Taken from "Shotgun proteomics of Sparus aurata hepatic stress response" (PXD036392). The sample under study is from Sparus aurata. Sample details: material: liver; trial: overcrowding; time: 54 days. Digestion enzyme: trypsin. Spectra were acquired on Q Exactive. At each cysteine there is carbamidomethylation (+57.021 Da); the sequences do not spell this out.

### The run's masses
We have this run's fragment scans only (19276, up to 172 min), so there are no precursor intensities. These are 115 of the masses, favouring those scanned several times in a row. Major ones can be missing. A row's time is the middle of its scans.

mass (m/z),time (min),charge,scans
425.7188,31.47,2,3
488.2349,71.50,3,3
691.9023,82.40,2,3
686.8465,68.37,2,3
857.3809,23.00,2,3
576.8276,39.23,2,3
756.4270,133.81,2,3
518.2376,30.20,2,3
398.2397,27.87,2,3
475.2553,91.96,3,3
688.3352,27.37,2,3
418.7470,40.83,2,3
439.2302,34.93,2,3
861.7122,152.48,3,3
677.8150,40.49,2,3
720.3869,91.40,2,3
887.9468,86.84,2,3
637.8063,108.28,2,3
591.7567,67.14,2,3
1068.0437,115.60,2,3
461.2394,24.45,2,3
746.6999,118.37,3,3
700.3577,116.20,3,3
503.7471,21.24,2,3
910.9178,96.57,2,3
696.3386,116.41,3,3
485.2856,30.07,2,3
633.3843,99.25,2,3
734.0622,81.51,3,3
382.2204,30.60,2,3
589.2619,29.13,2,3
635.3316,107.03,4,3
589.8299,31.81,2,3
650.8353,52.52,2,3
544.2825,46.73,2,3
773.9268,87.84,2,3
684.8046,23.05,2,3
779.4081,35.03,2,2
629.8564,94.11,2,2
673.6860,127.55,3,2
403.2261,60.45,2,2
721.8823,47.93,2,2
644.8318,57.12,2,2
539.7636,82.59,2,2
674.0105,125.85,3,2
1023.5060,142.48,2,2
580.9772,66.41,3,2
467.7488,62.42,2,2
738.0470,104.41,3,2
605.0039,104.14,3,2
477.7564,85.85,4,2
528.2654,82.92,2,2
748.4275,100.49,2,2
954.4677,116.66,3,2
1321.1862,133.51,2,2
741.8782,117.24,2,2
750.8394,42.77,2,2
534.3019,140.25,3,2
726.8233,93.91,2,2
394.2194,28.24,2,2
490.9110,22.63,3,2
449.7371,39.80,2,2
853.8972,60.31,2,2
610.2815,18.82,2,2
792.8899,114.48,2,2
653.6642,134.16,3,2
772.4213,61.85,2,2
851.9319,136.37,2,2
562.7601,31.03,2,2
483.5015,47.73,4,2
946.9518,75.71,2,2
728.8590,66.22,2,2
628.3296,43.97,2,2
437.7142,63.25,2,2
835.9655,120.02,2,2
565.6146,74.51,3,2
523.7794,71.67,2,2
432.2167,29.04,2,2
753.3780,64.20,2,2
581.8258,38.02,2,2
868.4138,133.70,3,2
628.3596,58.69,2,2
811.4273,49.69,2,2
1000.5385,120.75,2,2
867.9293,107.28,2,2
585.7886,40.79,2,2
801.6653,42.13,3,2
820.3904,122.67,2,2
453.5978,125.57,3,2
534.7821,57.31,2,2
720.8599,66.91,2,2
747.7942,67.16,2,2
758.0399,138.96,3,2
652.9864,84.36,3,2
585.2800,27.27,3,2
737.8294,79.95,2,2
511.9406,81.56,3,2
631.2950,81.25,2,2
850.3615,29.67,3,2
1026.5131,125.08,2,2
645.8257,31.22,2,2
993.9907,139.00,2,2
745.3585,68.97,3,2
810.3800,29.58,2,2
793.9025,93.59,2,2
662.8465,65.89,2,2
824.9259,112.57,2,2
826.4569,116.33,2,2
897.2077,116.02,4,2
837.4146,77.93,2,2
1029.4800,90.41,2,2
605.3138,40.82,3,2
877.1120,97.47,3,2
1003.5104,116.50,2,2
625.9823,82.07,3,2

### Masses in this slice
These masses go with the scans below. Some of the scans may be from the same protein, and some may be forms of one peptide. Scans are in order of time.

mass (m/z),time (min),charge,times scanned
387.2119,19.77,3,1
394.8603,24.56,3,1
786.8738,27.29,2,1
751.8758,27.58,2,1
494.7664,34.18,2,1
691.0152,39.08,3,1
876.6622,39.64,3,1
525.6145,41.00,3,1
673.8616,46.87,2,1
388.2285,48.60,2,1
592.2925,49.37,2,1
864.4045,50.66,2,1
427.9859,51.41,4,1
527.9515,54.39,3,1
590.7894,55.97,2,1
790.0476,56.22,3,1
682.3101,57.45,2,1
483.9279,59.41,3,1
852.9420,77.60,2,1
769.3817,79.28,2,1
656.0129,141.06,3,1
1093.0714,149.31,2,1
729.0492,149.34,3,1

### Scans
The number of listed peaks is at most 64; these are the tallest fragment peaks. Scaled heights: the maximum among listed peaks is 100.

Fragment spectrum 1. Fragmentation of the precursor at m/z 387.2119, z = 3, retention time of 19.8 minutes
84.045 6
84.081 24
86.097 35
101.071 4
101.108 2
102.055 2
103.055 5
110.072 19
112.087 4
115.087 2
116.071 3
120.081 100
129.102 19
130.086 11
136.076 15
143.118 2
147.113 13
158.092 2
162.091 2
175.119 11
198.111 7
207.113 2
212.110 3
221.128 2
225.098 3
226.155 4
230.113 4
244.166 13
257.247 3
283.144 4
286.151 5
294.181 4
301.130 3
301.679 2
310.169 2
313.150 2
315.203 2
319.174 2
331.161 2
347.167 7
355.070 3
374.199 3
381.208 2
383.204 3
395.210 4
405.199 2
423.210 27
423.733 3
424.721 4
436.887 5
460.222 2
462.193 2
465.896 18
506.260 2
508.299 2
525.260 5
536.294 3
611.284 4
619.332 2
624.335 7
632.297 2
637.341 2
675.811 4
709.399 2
Best match: REHITQTFK (99%)
Peak labels: [(84.045, "immonium E-H2O"), (84.081, "immonium K-NH3"), (86.097, "immonium L/I"), (101.071, "immonium Q"), (101.108, "immonium K"), (102.055, "immonium E"), (110.072, "immonium H"), (112.087, "immonium R-NH3"), (120.081, "immonium F"), (129.102, "y1-H2O"), (130.086, "y1-NH3"), (147.113, "y1"), (212.110, "b3 2+"), (230.113, "TQ internal"), (286.151, "b2"), (294.181, "y2"), (310.169, "b5-H2O 2+"), (313.150, "TQT-H2O internal"), (319.174, "b5 2+"), (331.161, "TQT internal"), (374.199, "b6-H2O 2+"), (381.208, "p-H2O 3+"), (383.204, "b6 2+"), (405.199, "b3-H2O"), (423.210, "b3"), (424.721, "b7-H2O 2+"), (506.260, "y4-NH3"), (508.299, "a4"), (536.294, "b4"), (619.332, "b5-H2O"), (624.335, "y5"), (637.341, "b5")]

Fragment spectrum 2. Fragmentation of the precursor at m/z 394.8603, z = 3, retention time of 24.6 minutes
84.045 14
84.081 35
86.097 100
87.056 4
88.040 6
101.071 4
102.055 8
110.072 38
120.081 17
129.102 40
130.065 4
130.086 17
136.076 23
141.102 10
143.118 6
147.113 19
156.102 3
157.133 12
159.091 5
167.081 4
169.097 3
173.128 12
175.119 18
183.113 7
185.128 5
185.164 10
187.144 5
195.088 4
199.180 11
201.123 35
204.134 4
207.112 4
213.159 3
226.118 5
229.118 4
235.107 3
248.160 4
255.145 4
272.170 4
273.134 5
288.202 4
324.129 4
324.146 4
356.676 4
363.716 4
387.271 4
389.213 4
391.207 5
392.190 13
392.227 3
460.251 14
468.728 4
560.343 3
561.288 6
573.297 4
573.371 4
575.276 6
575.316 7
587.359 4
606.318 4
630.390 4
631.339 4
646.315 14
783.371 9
Best match: VNWHADTSPR (99%)
Peak labels: [(87.056, "immonium N"), (88.040, "immonium D"), (110.072, "immonium H"), (159.091, "immonium W"), (175.119, "y1"), (255.145, "y2-NH3"), (272.170, "y2"), (392.190, "y7 2+"), (460.251, "y4"), (575.276, "y5"), (646.315, "y6"), (783.371, "y7")]

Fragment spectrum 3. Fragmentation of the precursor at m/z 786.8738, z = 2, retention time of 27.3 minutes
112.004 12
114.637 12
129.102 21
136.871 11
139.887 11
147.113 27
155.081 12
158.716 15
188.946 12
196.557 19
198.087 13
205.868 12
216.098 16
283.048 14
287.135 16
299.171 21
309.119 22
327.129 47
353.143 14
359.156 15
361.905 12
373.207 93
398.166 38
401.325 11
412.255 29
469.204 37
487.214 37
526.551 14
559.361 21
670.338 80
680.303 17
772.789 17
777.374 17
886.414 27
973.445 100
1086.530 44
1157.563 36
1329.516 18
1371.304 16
Best match: ESQAAISSEPAEPEK (99%)
Peak labels: [(129.102, "y1-H2O"), (147.113, "y1"), (198.087, "SQ-H2O internal"), (216.098, "SQ internal"), (287.135, "SQA internal"), (327.129, "b3-H2O"), (373.207, "y3"), (398.166, "b4-H2O"), (469.204, "b5-H2O"), (487.214, "b5"), (670.338, "y6"), (886.414, "y8"), (973.445, "y9"), (1086.530, "y10"), (1157.563, "y11")]

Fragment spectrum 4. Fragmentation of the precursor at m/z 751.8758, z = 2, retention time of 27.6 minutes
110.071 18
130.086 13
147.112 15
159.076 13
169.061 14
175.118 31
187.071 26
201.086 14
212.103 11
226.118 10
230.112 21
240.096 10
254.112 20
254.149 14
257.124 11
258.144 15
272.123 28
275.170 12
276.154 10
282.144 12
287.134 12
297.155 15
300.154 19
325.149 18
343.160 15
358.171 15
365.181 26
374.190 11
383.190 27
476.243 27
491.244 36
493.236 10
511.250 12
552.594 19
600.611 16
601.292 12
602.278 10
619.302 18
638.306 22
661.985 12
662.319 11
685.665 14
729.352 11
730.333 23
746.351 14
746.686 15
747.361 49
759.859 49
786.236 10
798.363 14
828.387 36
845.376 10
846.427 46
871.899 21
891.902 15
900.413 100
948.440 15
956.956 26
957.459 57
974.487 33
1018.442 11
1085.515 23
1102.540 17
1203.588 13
Best match: EGLTQQVQQSQEK (99%)
Peak labels: [(130.086, "y1-NH3"), (147.112, "y1"), (159.076, "a2"), (169.061, "b2-H2O"), (187.071, "b2"), (212.103, "TQ-H2O internal"), (230.112, "TQ internal"), (257.124, "QQ internal"), (258.144, "y2-H2O"), (276.154, "y2"), (282.144, "b3-H2O"), (300.154, "b3"), (365.181, "y6-H2O 2+"), (383.190, "b4-H2O"), (491.244, "y4"), (511.250, "b5-H2O"), (601.292, "y5-H2O"), (602.278, "y5-NH3"), (619.302, "y5"), (729.352, "y6-H2O"), (730.333, "y6-NH3"), (747.361, "y6"), (846.427, "y7"), (957.459, "y8-NH3"), (974.487, "y8"), (1085.515, "y9-NH3"), (1102.540, "y9"), (1203.588, "y10")]
Apparently also in the isolation window: TGQAEGYSYTDANK/2 at m/z 752.83, with b3 287.134, b4 358.171, y7 798.363, y9 1018.442

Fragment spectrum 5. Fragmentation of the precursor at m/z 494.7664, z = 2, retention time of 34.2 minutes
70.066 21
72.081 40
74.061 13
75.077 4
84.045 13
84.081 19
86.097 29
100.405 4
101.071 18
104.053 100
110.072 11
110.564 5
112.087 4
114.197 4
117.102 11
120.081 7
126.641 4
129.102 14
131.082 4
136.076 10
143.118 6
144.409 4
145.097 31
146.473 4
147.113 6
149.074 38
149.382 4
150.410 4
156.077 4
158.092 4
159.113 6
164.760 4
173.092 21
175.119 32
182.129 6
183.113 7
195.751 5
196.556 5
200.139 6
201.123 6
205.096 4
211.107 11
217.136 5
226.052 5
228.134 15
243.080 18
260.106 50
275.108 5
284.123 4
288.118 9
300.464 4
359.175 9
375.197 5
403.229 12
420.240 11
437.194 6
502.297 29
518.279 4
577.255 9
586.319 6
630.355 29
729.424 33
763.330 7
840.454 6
Best match: MQVQVVER (99%)
Peak labels: [(72.081, "immonium V"), (84.045, "immonium E-H2O"), (101.071, "immonium Q"), (104.053, "immonium M"), (112.087, "immonium R-NH3"), (158.092, "y1-NH3"), (175.119, "y1"), (200.139, "QV-CO internal"), (228.134, "QV internal"), (243.080, "b2-NH3"), (260.106, "b2"), (359.175, "b3"), (403.229, "y3"), (420.240, "y7-H2O 2+"), (502.297, "y4"), (630.355, "y5"), (729.424, "y6"), (840.454, "y7-NH3")]

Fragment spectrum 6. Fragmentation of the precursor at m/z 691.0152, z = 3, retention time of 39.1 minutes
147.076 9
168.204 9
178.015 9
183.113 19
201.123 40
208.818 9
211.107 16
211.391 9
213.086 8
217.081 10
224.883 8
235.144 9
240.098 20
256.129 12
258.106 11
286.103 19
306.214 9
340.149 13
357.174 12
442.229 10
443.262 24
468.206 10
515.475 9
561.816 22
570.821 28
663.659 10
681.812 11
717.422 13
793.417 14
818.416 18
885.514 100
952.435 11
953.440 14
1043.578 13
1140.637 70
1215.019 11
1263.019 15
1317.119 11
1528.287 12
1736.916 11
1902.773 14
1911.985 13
Best match: EVEQATDSAPGTPATEALRK (90%)
Peak labels: [(201.123, "a2"), (211.107, "b2-H2O"), (217.081, "TD internal"), (240.098, "EQ-H2O internal"), (256.129, "SAP internal"), (258.106, "EQ internal"), (340.149, "b3-H2O"), (357.174, "VEQ internal"), (443.262, "y8 2+"), (468.206, "b4-H2O"), (561.816, "y11-H2O 2+"), (570.821, "y11 2+"), (717.422, "y6"), (793.417, "y16 2+"), (885.514, "y8"), (1043.578, "y10"), (1140.637, "y11")]

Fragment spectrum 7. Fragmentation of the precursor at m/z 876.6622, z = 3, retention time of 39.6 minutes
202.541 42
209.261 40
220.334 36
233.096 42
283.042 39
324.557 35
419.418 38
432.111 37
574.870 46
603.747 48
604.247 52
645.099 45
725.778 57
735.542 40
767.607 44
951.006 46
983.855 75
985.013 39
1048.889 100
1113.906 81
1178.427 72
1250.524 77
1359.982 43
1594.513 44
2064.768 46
Best match: GDVEMEEEEEEDDDEEEERER via the M+1 peak (90%)
Peak labels: [(603.747, "y9 2+"), (604.247, "y9 2+ isotope"), (725.778, "y11 2+"), (1113.906, "y17 2+"), (1178.427, "y18 2+")]

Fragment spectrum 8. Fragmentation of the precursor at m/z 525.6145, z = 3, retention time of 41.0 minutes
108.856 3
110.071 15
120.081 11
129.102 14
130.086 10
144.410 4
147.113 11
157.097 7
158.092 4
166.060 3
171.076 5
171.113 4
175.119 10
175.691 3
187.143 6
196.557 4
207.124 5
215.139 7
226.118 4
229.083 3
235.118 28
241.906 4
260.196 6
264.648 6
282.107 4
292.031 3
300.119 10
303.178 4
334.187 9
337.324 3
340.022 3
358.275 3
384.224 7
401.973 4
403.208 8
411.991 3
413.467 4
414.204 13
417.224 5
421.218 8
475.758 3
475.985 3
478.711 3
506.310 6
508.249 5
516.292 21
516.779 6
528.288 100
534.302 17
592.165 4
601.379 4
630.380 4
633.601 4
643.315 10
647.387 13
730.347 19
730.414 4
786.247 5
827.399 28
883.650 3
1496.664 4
Best match: PHVSIITPSDPQQR (99%)
Peak labels: [(110.071, "immonium H"), (158.092, "y1-NH3"), (175.119, "y1"), (187.143, "IT-CO internal"), (207.124, "a2"), (215.139, "IT internal"), (226.118, "PQ internal"), (235.118, "b2"), (264.648, "y4 2+"), (282.107, "PSD-H2O internal"), (300.119, "PSD internal"), (303.178, "y2"), (334.187, "b3"), (403.208, "b4-H2O"), (414.204, "y7 2+"), (421.218, "b4"), (506.310, "a5"), (516.292, "b5-H2O"), (528.288, "y4"), (534.302, "b5"), (643.315, "y5"), (647.387, "b6"), (730.347, "y6"), (827.399, "y7")]

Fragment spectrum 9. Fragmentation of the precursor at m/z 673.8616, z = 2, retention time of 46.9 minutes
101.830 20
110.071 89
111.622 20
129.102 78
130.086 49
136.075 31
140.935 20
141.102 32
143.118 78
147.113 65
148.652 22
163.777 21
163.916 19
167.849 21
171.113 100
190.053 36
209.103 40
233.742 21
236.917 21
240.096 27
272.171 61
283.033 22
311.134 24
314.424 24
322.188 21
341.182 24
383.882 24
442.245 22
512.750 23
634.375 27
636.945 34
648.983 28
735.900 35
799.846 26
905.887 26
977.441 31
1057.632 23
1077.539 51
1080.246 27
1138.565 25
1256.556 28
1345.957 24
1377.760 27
Best match: AVVDEQASTVSLK (90%)
Peak labels: [(129.102, "y1-H2O"), (130.086, "y1-NH3"), (143.118, "a2"), (147.113, "y1"), (171.113, "b2"), (634.375, "y6"), (1077.539, "y10")]

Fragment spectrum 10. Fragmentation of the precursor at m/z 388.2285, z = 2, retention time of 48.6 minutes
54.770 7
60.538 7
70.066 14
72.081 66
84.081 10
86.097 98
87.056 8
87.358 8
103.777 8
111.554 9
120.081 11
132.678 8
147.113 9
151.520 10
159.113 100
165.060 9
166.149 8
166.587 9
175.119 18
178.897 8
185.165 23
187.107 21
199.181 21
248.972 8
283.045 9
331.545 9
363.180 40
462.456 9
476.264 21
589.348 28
Best match: SVLIMGR (65%)
Peak labels: [(72.081, "immonium V"), (86.097, "immonium L/I"), (159.113, "a2"), (175.119, "y1"), (187.107, "b2"), (363.180, "y3"), (476.264, "y4"), (589.348, "y5")]

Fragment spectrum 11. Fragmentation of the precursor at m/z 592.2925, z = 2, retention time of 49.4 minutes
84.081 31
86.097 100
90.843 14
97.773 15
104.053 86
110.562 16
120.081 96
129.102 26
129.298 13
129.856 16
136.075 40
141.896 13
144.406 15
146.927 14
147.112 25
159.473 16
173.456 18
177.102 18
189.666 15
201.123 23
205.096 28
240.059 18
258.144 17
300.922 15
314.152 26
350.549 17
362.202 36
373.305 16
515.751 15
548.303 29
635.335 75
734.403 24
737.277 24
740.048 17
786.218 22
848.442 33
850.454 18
Best match: FGMNVSSVSQK (99%)
Peak labels: [(84.081, "immonium K-NH3"), (104.053, "immonium M"), (120.081, "immonium F"), (129.102, "y1-H2O"), (147.112, "y1"), (177.102, "a2"), (205.096, "b2"), (258.144, "y2-NH3"), (362.202, "y3"), (548.303, "y5"), (635.335, "y6"), (734.403, "y7"), (848.442, "y8")]

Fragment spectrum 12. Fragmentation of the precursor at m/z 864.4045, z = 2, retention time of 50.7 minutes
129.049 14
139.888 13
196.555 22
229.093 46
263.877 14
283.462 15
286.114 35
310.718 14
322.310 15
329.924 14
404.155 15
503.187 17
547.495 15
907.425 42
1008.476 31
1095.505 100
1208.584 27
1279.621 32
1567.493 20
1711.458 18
Best match: NNGYAISTPTNEQYR (99%)
Peak labels: [(229.093, "b2"), (286.114, "b3"), (503.187, "b5-NH3"), (907.425, "y7"), (1008.476, "y8"), (1095.505, "y9"), (1208.584, "y10"), (1279.621, "y11")]

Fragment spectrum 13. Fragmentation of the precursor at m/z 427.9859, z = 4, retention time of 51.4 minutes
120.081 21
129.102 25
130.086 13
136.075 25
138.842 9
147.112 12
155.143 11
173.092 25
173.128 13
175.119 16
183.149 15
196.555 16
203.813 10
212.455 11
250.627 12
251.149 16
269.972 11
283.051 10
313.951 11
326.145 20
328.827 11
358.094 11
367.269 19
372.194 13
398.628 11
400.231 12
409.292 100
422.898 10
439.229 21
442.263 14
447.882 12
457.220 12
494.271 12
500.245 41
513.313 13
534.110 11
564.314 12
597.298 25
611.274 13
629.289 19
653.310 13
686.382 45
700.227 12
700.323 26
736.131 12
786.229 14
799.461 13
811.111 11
Best match: AELRDDPIISTHLTK (85%)
Peak labels: [(129.102, "y1-H2O"), (130.086, "y1-NH3"), (147.112, "y1"), (173.092, "a2"), (400.231, "y7 2+"), (597.298, "b11-H2O 2+"), (686.382, "y6"), (700.323, "b6"), (799.461, "y7")]

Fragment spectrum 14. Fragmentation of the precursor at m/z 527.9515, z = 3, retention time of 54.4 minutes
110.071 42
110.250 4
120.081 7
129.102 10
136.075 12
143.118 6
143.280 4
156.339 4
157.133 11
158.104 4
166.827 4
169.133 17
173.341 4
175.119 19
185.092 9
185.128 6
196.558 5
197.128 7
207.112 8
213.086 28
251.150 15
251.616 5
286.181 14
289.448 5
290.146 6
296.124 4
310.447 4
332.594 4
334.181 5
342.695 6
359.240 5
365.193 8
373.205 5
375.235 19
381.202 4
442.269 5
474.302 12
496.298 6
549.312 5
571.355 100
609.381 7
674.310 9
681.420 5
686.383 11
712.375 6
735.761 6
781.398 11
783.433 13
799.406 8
Best match: AILHNYSPDPVTVR (99%)
Peak labels: [(110.071, "immonium H"), (136.075, "immonium Y"), (157.133, "a2"), (169.133, "PV-CO internal"), (175.119, "y1"), (185.092, "SP internal"), (185.128, "b2"), (197.128, "PV internal"), (213.086, "PD internal"), (251.150, "LH internal"), (286.181, "y5 2+"), (365.193, "LHN internal"), (375.235, "y3"), (474.302, "y4"), (549.312, "b5"), (571.355, "y5"), (686.383, "y6"), (712.375, "b6"), (781.398, "b7-H2O"), (783.433, "y7"), (799.406, "b7")]

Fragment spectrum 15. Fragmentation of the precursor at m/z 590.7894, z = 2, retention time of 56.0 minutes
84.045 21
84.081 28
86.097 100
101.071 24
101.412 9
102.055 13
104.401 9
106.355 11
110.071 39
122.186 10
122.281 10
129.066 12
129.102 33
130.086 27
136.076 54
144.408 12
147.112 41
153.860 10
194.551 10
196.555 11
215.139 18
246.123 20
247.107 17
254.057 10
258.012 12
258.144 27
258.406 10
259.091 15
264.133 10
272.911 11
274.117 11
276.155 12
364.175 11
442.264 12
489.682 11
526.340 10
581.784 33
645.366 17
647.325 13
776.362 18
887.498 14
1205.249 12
Best match: QYLEEELEK (85%)
Peak labels: [(84.045, "immonium E-H2O"), (84.081, "immonium K-NH3"), (86.097, "immonium L/I"), (101.071, "a1"), (102.055, "immonium E"), (129.102, "y1-H2O"), (130.086, "y1-NH3"), (136.076, "immonium Y"), (147.112, "y1"), (258.144, "y2-H2O"), (259.091, "EE internal"), (264.133, "a2"), (274.117, "b2-H2O"), (276.155, "y2"), (581.784, "p-H2O 2+"), (647.325, "y5"), (776.362, "y6")]

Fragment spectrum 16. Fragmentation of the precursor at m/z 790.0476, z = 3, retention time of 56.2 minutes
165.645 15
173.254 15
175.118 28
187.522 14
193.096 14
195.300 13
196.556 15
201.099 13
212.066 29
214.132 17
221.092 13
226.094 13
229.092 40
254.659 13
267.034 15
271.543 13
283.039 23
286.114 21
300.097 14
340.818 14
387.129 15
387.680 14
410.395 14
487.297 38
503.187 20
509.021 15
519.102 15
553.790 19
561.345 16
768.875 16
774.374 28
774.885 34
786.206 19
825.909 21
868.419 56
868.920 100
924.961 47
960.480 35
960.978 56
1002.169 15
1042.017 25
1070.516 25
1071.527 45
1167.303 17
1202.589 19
Best match: NNGYAISTPTNEQYRGDGIAAR (90%)
Peak labels: [(175.118, "y1"), (201.099, "a2"), (212.066, "b2-NH3"), (229.092, "b2"), (286.114, "b3"), (487.297, "y5"), (503.187, "b5-NH3"), (553.790, "y10 2+"), (774.374, "y14 2+"), (868.419, "y16 2+"), (868.920, "y16 2+ isotope"), (924.961, "y17 2+"), (960.480, "y18 2+"), (960.978, "y18 2+ isotope"), (1042.017, "y19 2+"), (1070.516, "y20 2+")]

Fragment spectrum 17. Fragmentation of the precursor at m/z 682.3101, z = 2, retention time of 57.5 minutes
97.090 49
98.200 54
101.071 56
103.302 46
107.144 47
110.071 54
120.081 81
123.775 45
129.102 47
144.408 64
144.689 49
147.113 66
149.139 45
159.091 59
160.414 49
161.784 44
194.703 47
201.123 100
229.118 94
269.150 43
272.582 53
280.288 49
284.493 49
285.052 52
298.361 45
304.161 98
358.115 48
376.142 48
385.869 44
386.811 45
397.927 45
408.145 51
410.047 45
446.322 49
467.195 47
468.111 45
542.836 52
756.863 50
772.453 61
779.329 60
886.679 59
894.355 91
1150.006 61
Best match: DLIQDQTMDER (60%)
Peak labels: [(101.071, "immonium Q"), (201.123, "a2"), (229.118, "b2"), (304.161, "y2"), (779.329, "y6"), (894.355, "y7")]

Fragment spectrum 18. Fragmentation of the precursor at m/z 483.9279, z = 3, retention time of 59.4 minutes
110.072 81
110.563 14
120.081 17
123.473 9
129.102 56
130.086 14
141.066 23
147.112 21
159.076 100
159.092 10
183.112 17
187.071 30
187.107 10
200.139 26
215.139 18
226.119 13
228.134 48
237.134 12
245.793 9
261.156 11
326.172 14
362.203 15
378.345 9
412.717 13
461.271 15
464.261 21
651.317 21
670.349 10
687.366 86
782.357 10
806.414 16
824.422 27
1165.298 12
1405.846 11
Best match: DALNLVHPEVTNK (99%)
Peak labels: [(110.072, "immonium H"), (129.102, "y1-H2O"), (130.086, "y1-NH3"), (147.112, "y1"), (159.076, "a2"), (187.071, "b2"), (200.139, "LN-CO internal"), (228.134, "LN internal"), (237.134, "VH internal"), (261.156, "y2"), (326.172, "PEV internal"), (362.203, "y3"), (412.717, "y7 2+"), (461.271, "y4"), (464.261, "NLVH internal"), (687.366, "y6"), (806.414, "y7-H2O"), (824.422, "y7")]

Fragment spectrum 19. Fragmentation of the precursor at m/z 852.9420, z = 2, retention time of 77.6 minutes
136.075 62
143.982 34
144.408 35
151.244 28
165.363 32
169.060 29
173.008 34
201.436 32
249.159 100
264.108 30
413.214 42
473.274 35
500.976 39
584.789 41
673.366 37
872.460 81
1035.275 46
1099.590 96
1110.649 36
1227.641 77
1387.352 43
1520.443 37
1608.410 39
Best match: YLNSGAGGLGAAFIHEK (90%)
Peak labels: [(136.075, "immonium Y"), (249.159, "a2"), (413.214, "y3"), (673.366, "y5"), (872.460, "y8"), (1099.590, "y11"), (1227.641, "y13")]

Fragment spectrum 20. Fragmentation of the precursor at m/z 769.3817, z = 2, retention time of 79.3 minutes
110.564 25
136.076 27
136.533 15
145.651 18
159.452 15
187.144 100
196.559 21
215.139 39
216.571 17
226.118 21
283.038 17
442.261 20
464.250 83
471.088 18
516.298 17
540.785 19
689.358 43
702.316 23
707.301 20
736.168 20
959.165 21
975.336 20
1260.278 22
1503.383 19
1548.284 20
Best match: TLLDDAGYPQPGYK (60%)
Peak labels: [(136.076, "immonium Y"), (187.144, "a2"), (215.139, "b2"), (226.118, "PQ internal"), (464.250, "y4"), (689.358, "y6")]

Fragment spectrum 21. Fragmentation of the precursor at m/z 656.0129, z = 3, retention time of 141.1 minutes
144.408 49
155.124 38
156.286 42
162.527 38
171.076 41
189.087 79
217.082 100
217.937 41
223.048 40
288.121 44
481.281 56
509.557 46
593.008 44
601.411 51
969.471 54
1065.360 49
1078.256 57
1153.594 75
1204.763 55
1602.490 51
Best match: SEAEIAVIALETLEGHQR (60%)
Peak labels: [(189.087, "a2"), (217.082, "b2"), (288.121, "b3"), (969.471, "y8"), (1153.594, "y10")]

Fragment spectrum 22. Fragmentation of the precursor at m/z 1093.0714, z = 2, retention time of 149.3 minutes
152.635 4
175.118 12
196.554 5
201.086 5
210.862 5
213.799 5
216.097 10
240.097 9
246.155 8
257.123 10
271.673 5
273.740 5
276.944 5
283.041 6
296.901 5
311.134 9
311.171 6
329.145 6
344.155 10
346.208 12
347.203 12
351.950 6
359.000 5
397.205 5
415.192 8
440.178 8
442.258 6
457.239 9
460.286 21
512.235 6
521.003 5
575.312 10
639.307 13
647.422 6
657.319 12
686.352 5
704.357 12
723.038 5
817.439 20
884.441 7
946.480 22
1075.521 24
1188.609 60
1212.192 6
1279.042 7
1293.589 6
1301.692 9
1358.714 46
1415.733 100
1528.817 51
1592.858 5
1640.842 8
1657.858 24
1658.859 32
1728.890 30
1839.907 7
Best match: LSQQAELGGILEEIEDLTAR (99%)
Peak labels: [(175.118, "y1"), (201.086, "AE internal"), (216.097, "SQ internal"), (246.155, "y2"), (257.123, "QQ internal"), (311.134, "QAE-H2O internal"), (311.171, "b3-H2O"), (329.145, "QAE internal"), (344.155, "SQQ internal"), (347.203, "y3"), (415.192, "SQQA internal"), (457.239, "b4"), (460.286, "y4"), (575.312, "y5"), (639.307, "b6-H2O"), (657.319, "b6"), (704.357, "y6"), (817.439, "y7"), (884.441, "b9"), (946.480, "y8"), (1075.521, "y9"), (1188.609, "y10"), (1301.692, "y11"), (1358.714, "y12"), (1415.733, "y13"), (1528.817, "y14"), (1640.842, "y15-NH3"), (1657.858, "y15"), (1658.859, "y15 isotope"), (1728.890, "y16")]

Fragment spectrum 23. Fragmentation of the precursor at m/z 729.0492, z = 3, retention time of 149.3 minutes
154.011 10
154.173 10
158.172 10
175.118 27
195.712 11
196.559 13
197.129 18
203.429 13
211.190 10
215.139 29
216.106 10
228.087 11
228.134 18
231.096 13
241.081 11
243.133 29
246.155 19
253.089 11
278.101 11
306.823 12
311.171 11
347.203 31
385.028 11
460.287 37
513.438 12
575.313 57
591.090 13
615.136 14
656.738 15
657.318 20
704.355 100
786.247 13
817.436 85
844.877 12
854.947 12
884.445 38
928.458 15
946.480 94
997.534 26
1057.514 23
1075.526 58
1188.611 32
Same neutral mass as scan 22, in a different charge state and at about the same time. Shared peaks include that scan's y3, y4, y5, y6, y7, y8, y9 and y10.
Best match: LSQQAELGGILEEIEDLTAR (99%)
Peak labels: [(175.118, "y1"), (197.129, "LT-H2O internal"), (215.139, "LT internal"), (228.134, "LGG internal"), (243.133, "EL internal"), (246.155, "y2"), (311.171, "b3-H2O"), (347.203, "y3"), (460.287, "y4"), (575.313, "y5"), (657.318, "b6"), (704.355, "y6"), (817.436, "y7"), (884.445, "b9"), (946.480, "y8"), (997.534, "b10"), (1057.514, "y9-H2O"), (1075.526, "y9"), (1188.611, "y10")]

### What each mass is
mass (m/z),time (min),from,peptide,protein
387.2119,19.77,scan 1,REHITQTFK,Complement C3-like (A0A671YQN5)
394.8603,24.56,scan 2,VNWHADTSPR,MLYCD
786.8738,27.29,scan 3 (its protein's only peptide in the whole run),ESQAAISSEPAEPEK,CCDC9 (rests on one peptide)
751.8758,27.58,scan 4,EGLTQQVQQSQEK,PPP1R21
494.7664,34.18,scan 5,MQVQVVER,FLOT1
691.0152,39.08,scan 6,EVEQATDSAPGTPATEALRK,MLYCD
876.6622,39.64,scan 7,GDVEMEEEEEEDDDEEEERER via the M+1 peak,pnn
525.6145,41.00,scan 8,PHVSIITPSDPQQR,KYNU
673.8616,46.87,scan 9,AVVDEQASTVSLK,PPP1R21
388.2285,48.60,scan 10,SVLIMGR (uncertain),"GFPT1, if the peptide is right"
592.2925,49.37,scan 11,FGMNVSSVSQK,sarnp
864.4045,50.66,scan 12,NNGYAISTPTNEQYR,BCKDHA
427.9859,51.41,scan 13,AELRDDPIISTHLTK,a variant or close relative of PSMD11
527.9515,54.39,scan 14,AILHNYSPDPVTVR,a variant or close relative of Complement C3-like (A0A671YQN5)
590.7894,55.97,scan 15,QYLEEELEK,KYNU
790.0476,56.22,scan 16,NNGYAISTPTNEQYRGDGIAAR,BCKDHA
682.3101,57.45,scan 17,DLIQDQTMDER (uncertain),"pnn, if the peptide is right"
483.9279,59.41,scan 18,DALNLVHPEVTNK,Arsenite methyltransferase (A0A671XKW9)
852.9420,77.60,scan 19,YLNSGAGGLGAAFIHEK,KYNU
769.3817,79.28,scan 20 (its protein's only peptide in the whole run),TLLDDAGYPQPGYK (uncertain),"PLS3, if the peptide is right (rests on one peptide)"
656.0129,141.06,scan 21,SEAEIAVIALETLEGHQR (uncertain),"FLOT1, if the peptide is right"
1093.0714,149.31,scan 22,LSQQAELGGILEEIEDLTAR,RPN2
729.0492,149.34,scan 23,LSQQAELGGILEEIEDLTAR,RPN2

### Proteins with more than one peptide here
- Scans 1 and 14: 2 peptides of Complement C3-like (LOC115582874, A0A671YQN5) or of its close relatives.
- Scans 2 and 6: 2 peptides of Malonyl-CoA decarboxylase, mitochondrial (MLYCD, A0A671UW74). These scans cover residues 369-388 and 444-453 of its 504 residues.
- Scans 4 and 9: 2 peptides of Protein phosphatase 1 regulatory subunit 21 (PPP1R21, A0A671YQL8). These scans cover residues 31-43 and 559-571 of its 786 residues.
- Scans 8, 15 and 19: 3 peptides of Kynureninase (KYNU, A0A671YUM8). These scans cover residues 85-93, 277-293 and 386-399 of its 462 residues.
- Scans 12 and 16: 2 peptides of 2-oxoisovalerate dehydrogenase subunit alpha (BCKDHA, A0A671XLX9). These scans cover residues 267-288 of its 446 residues.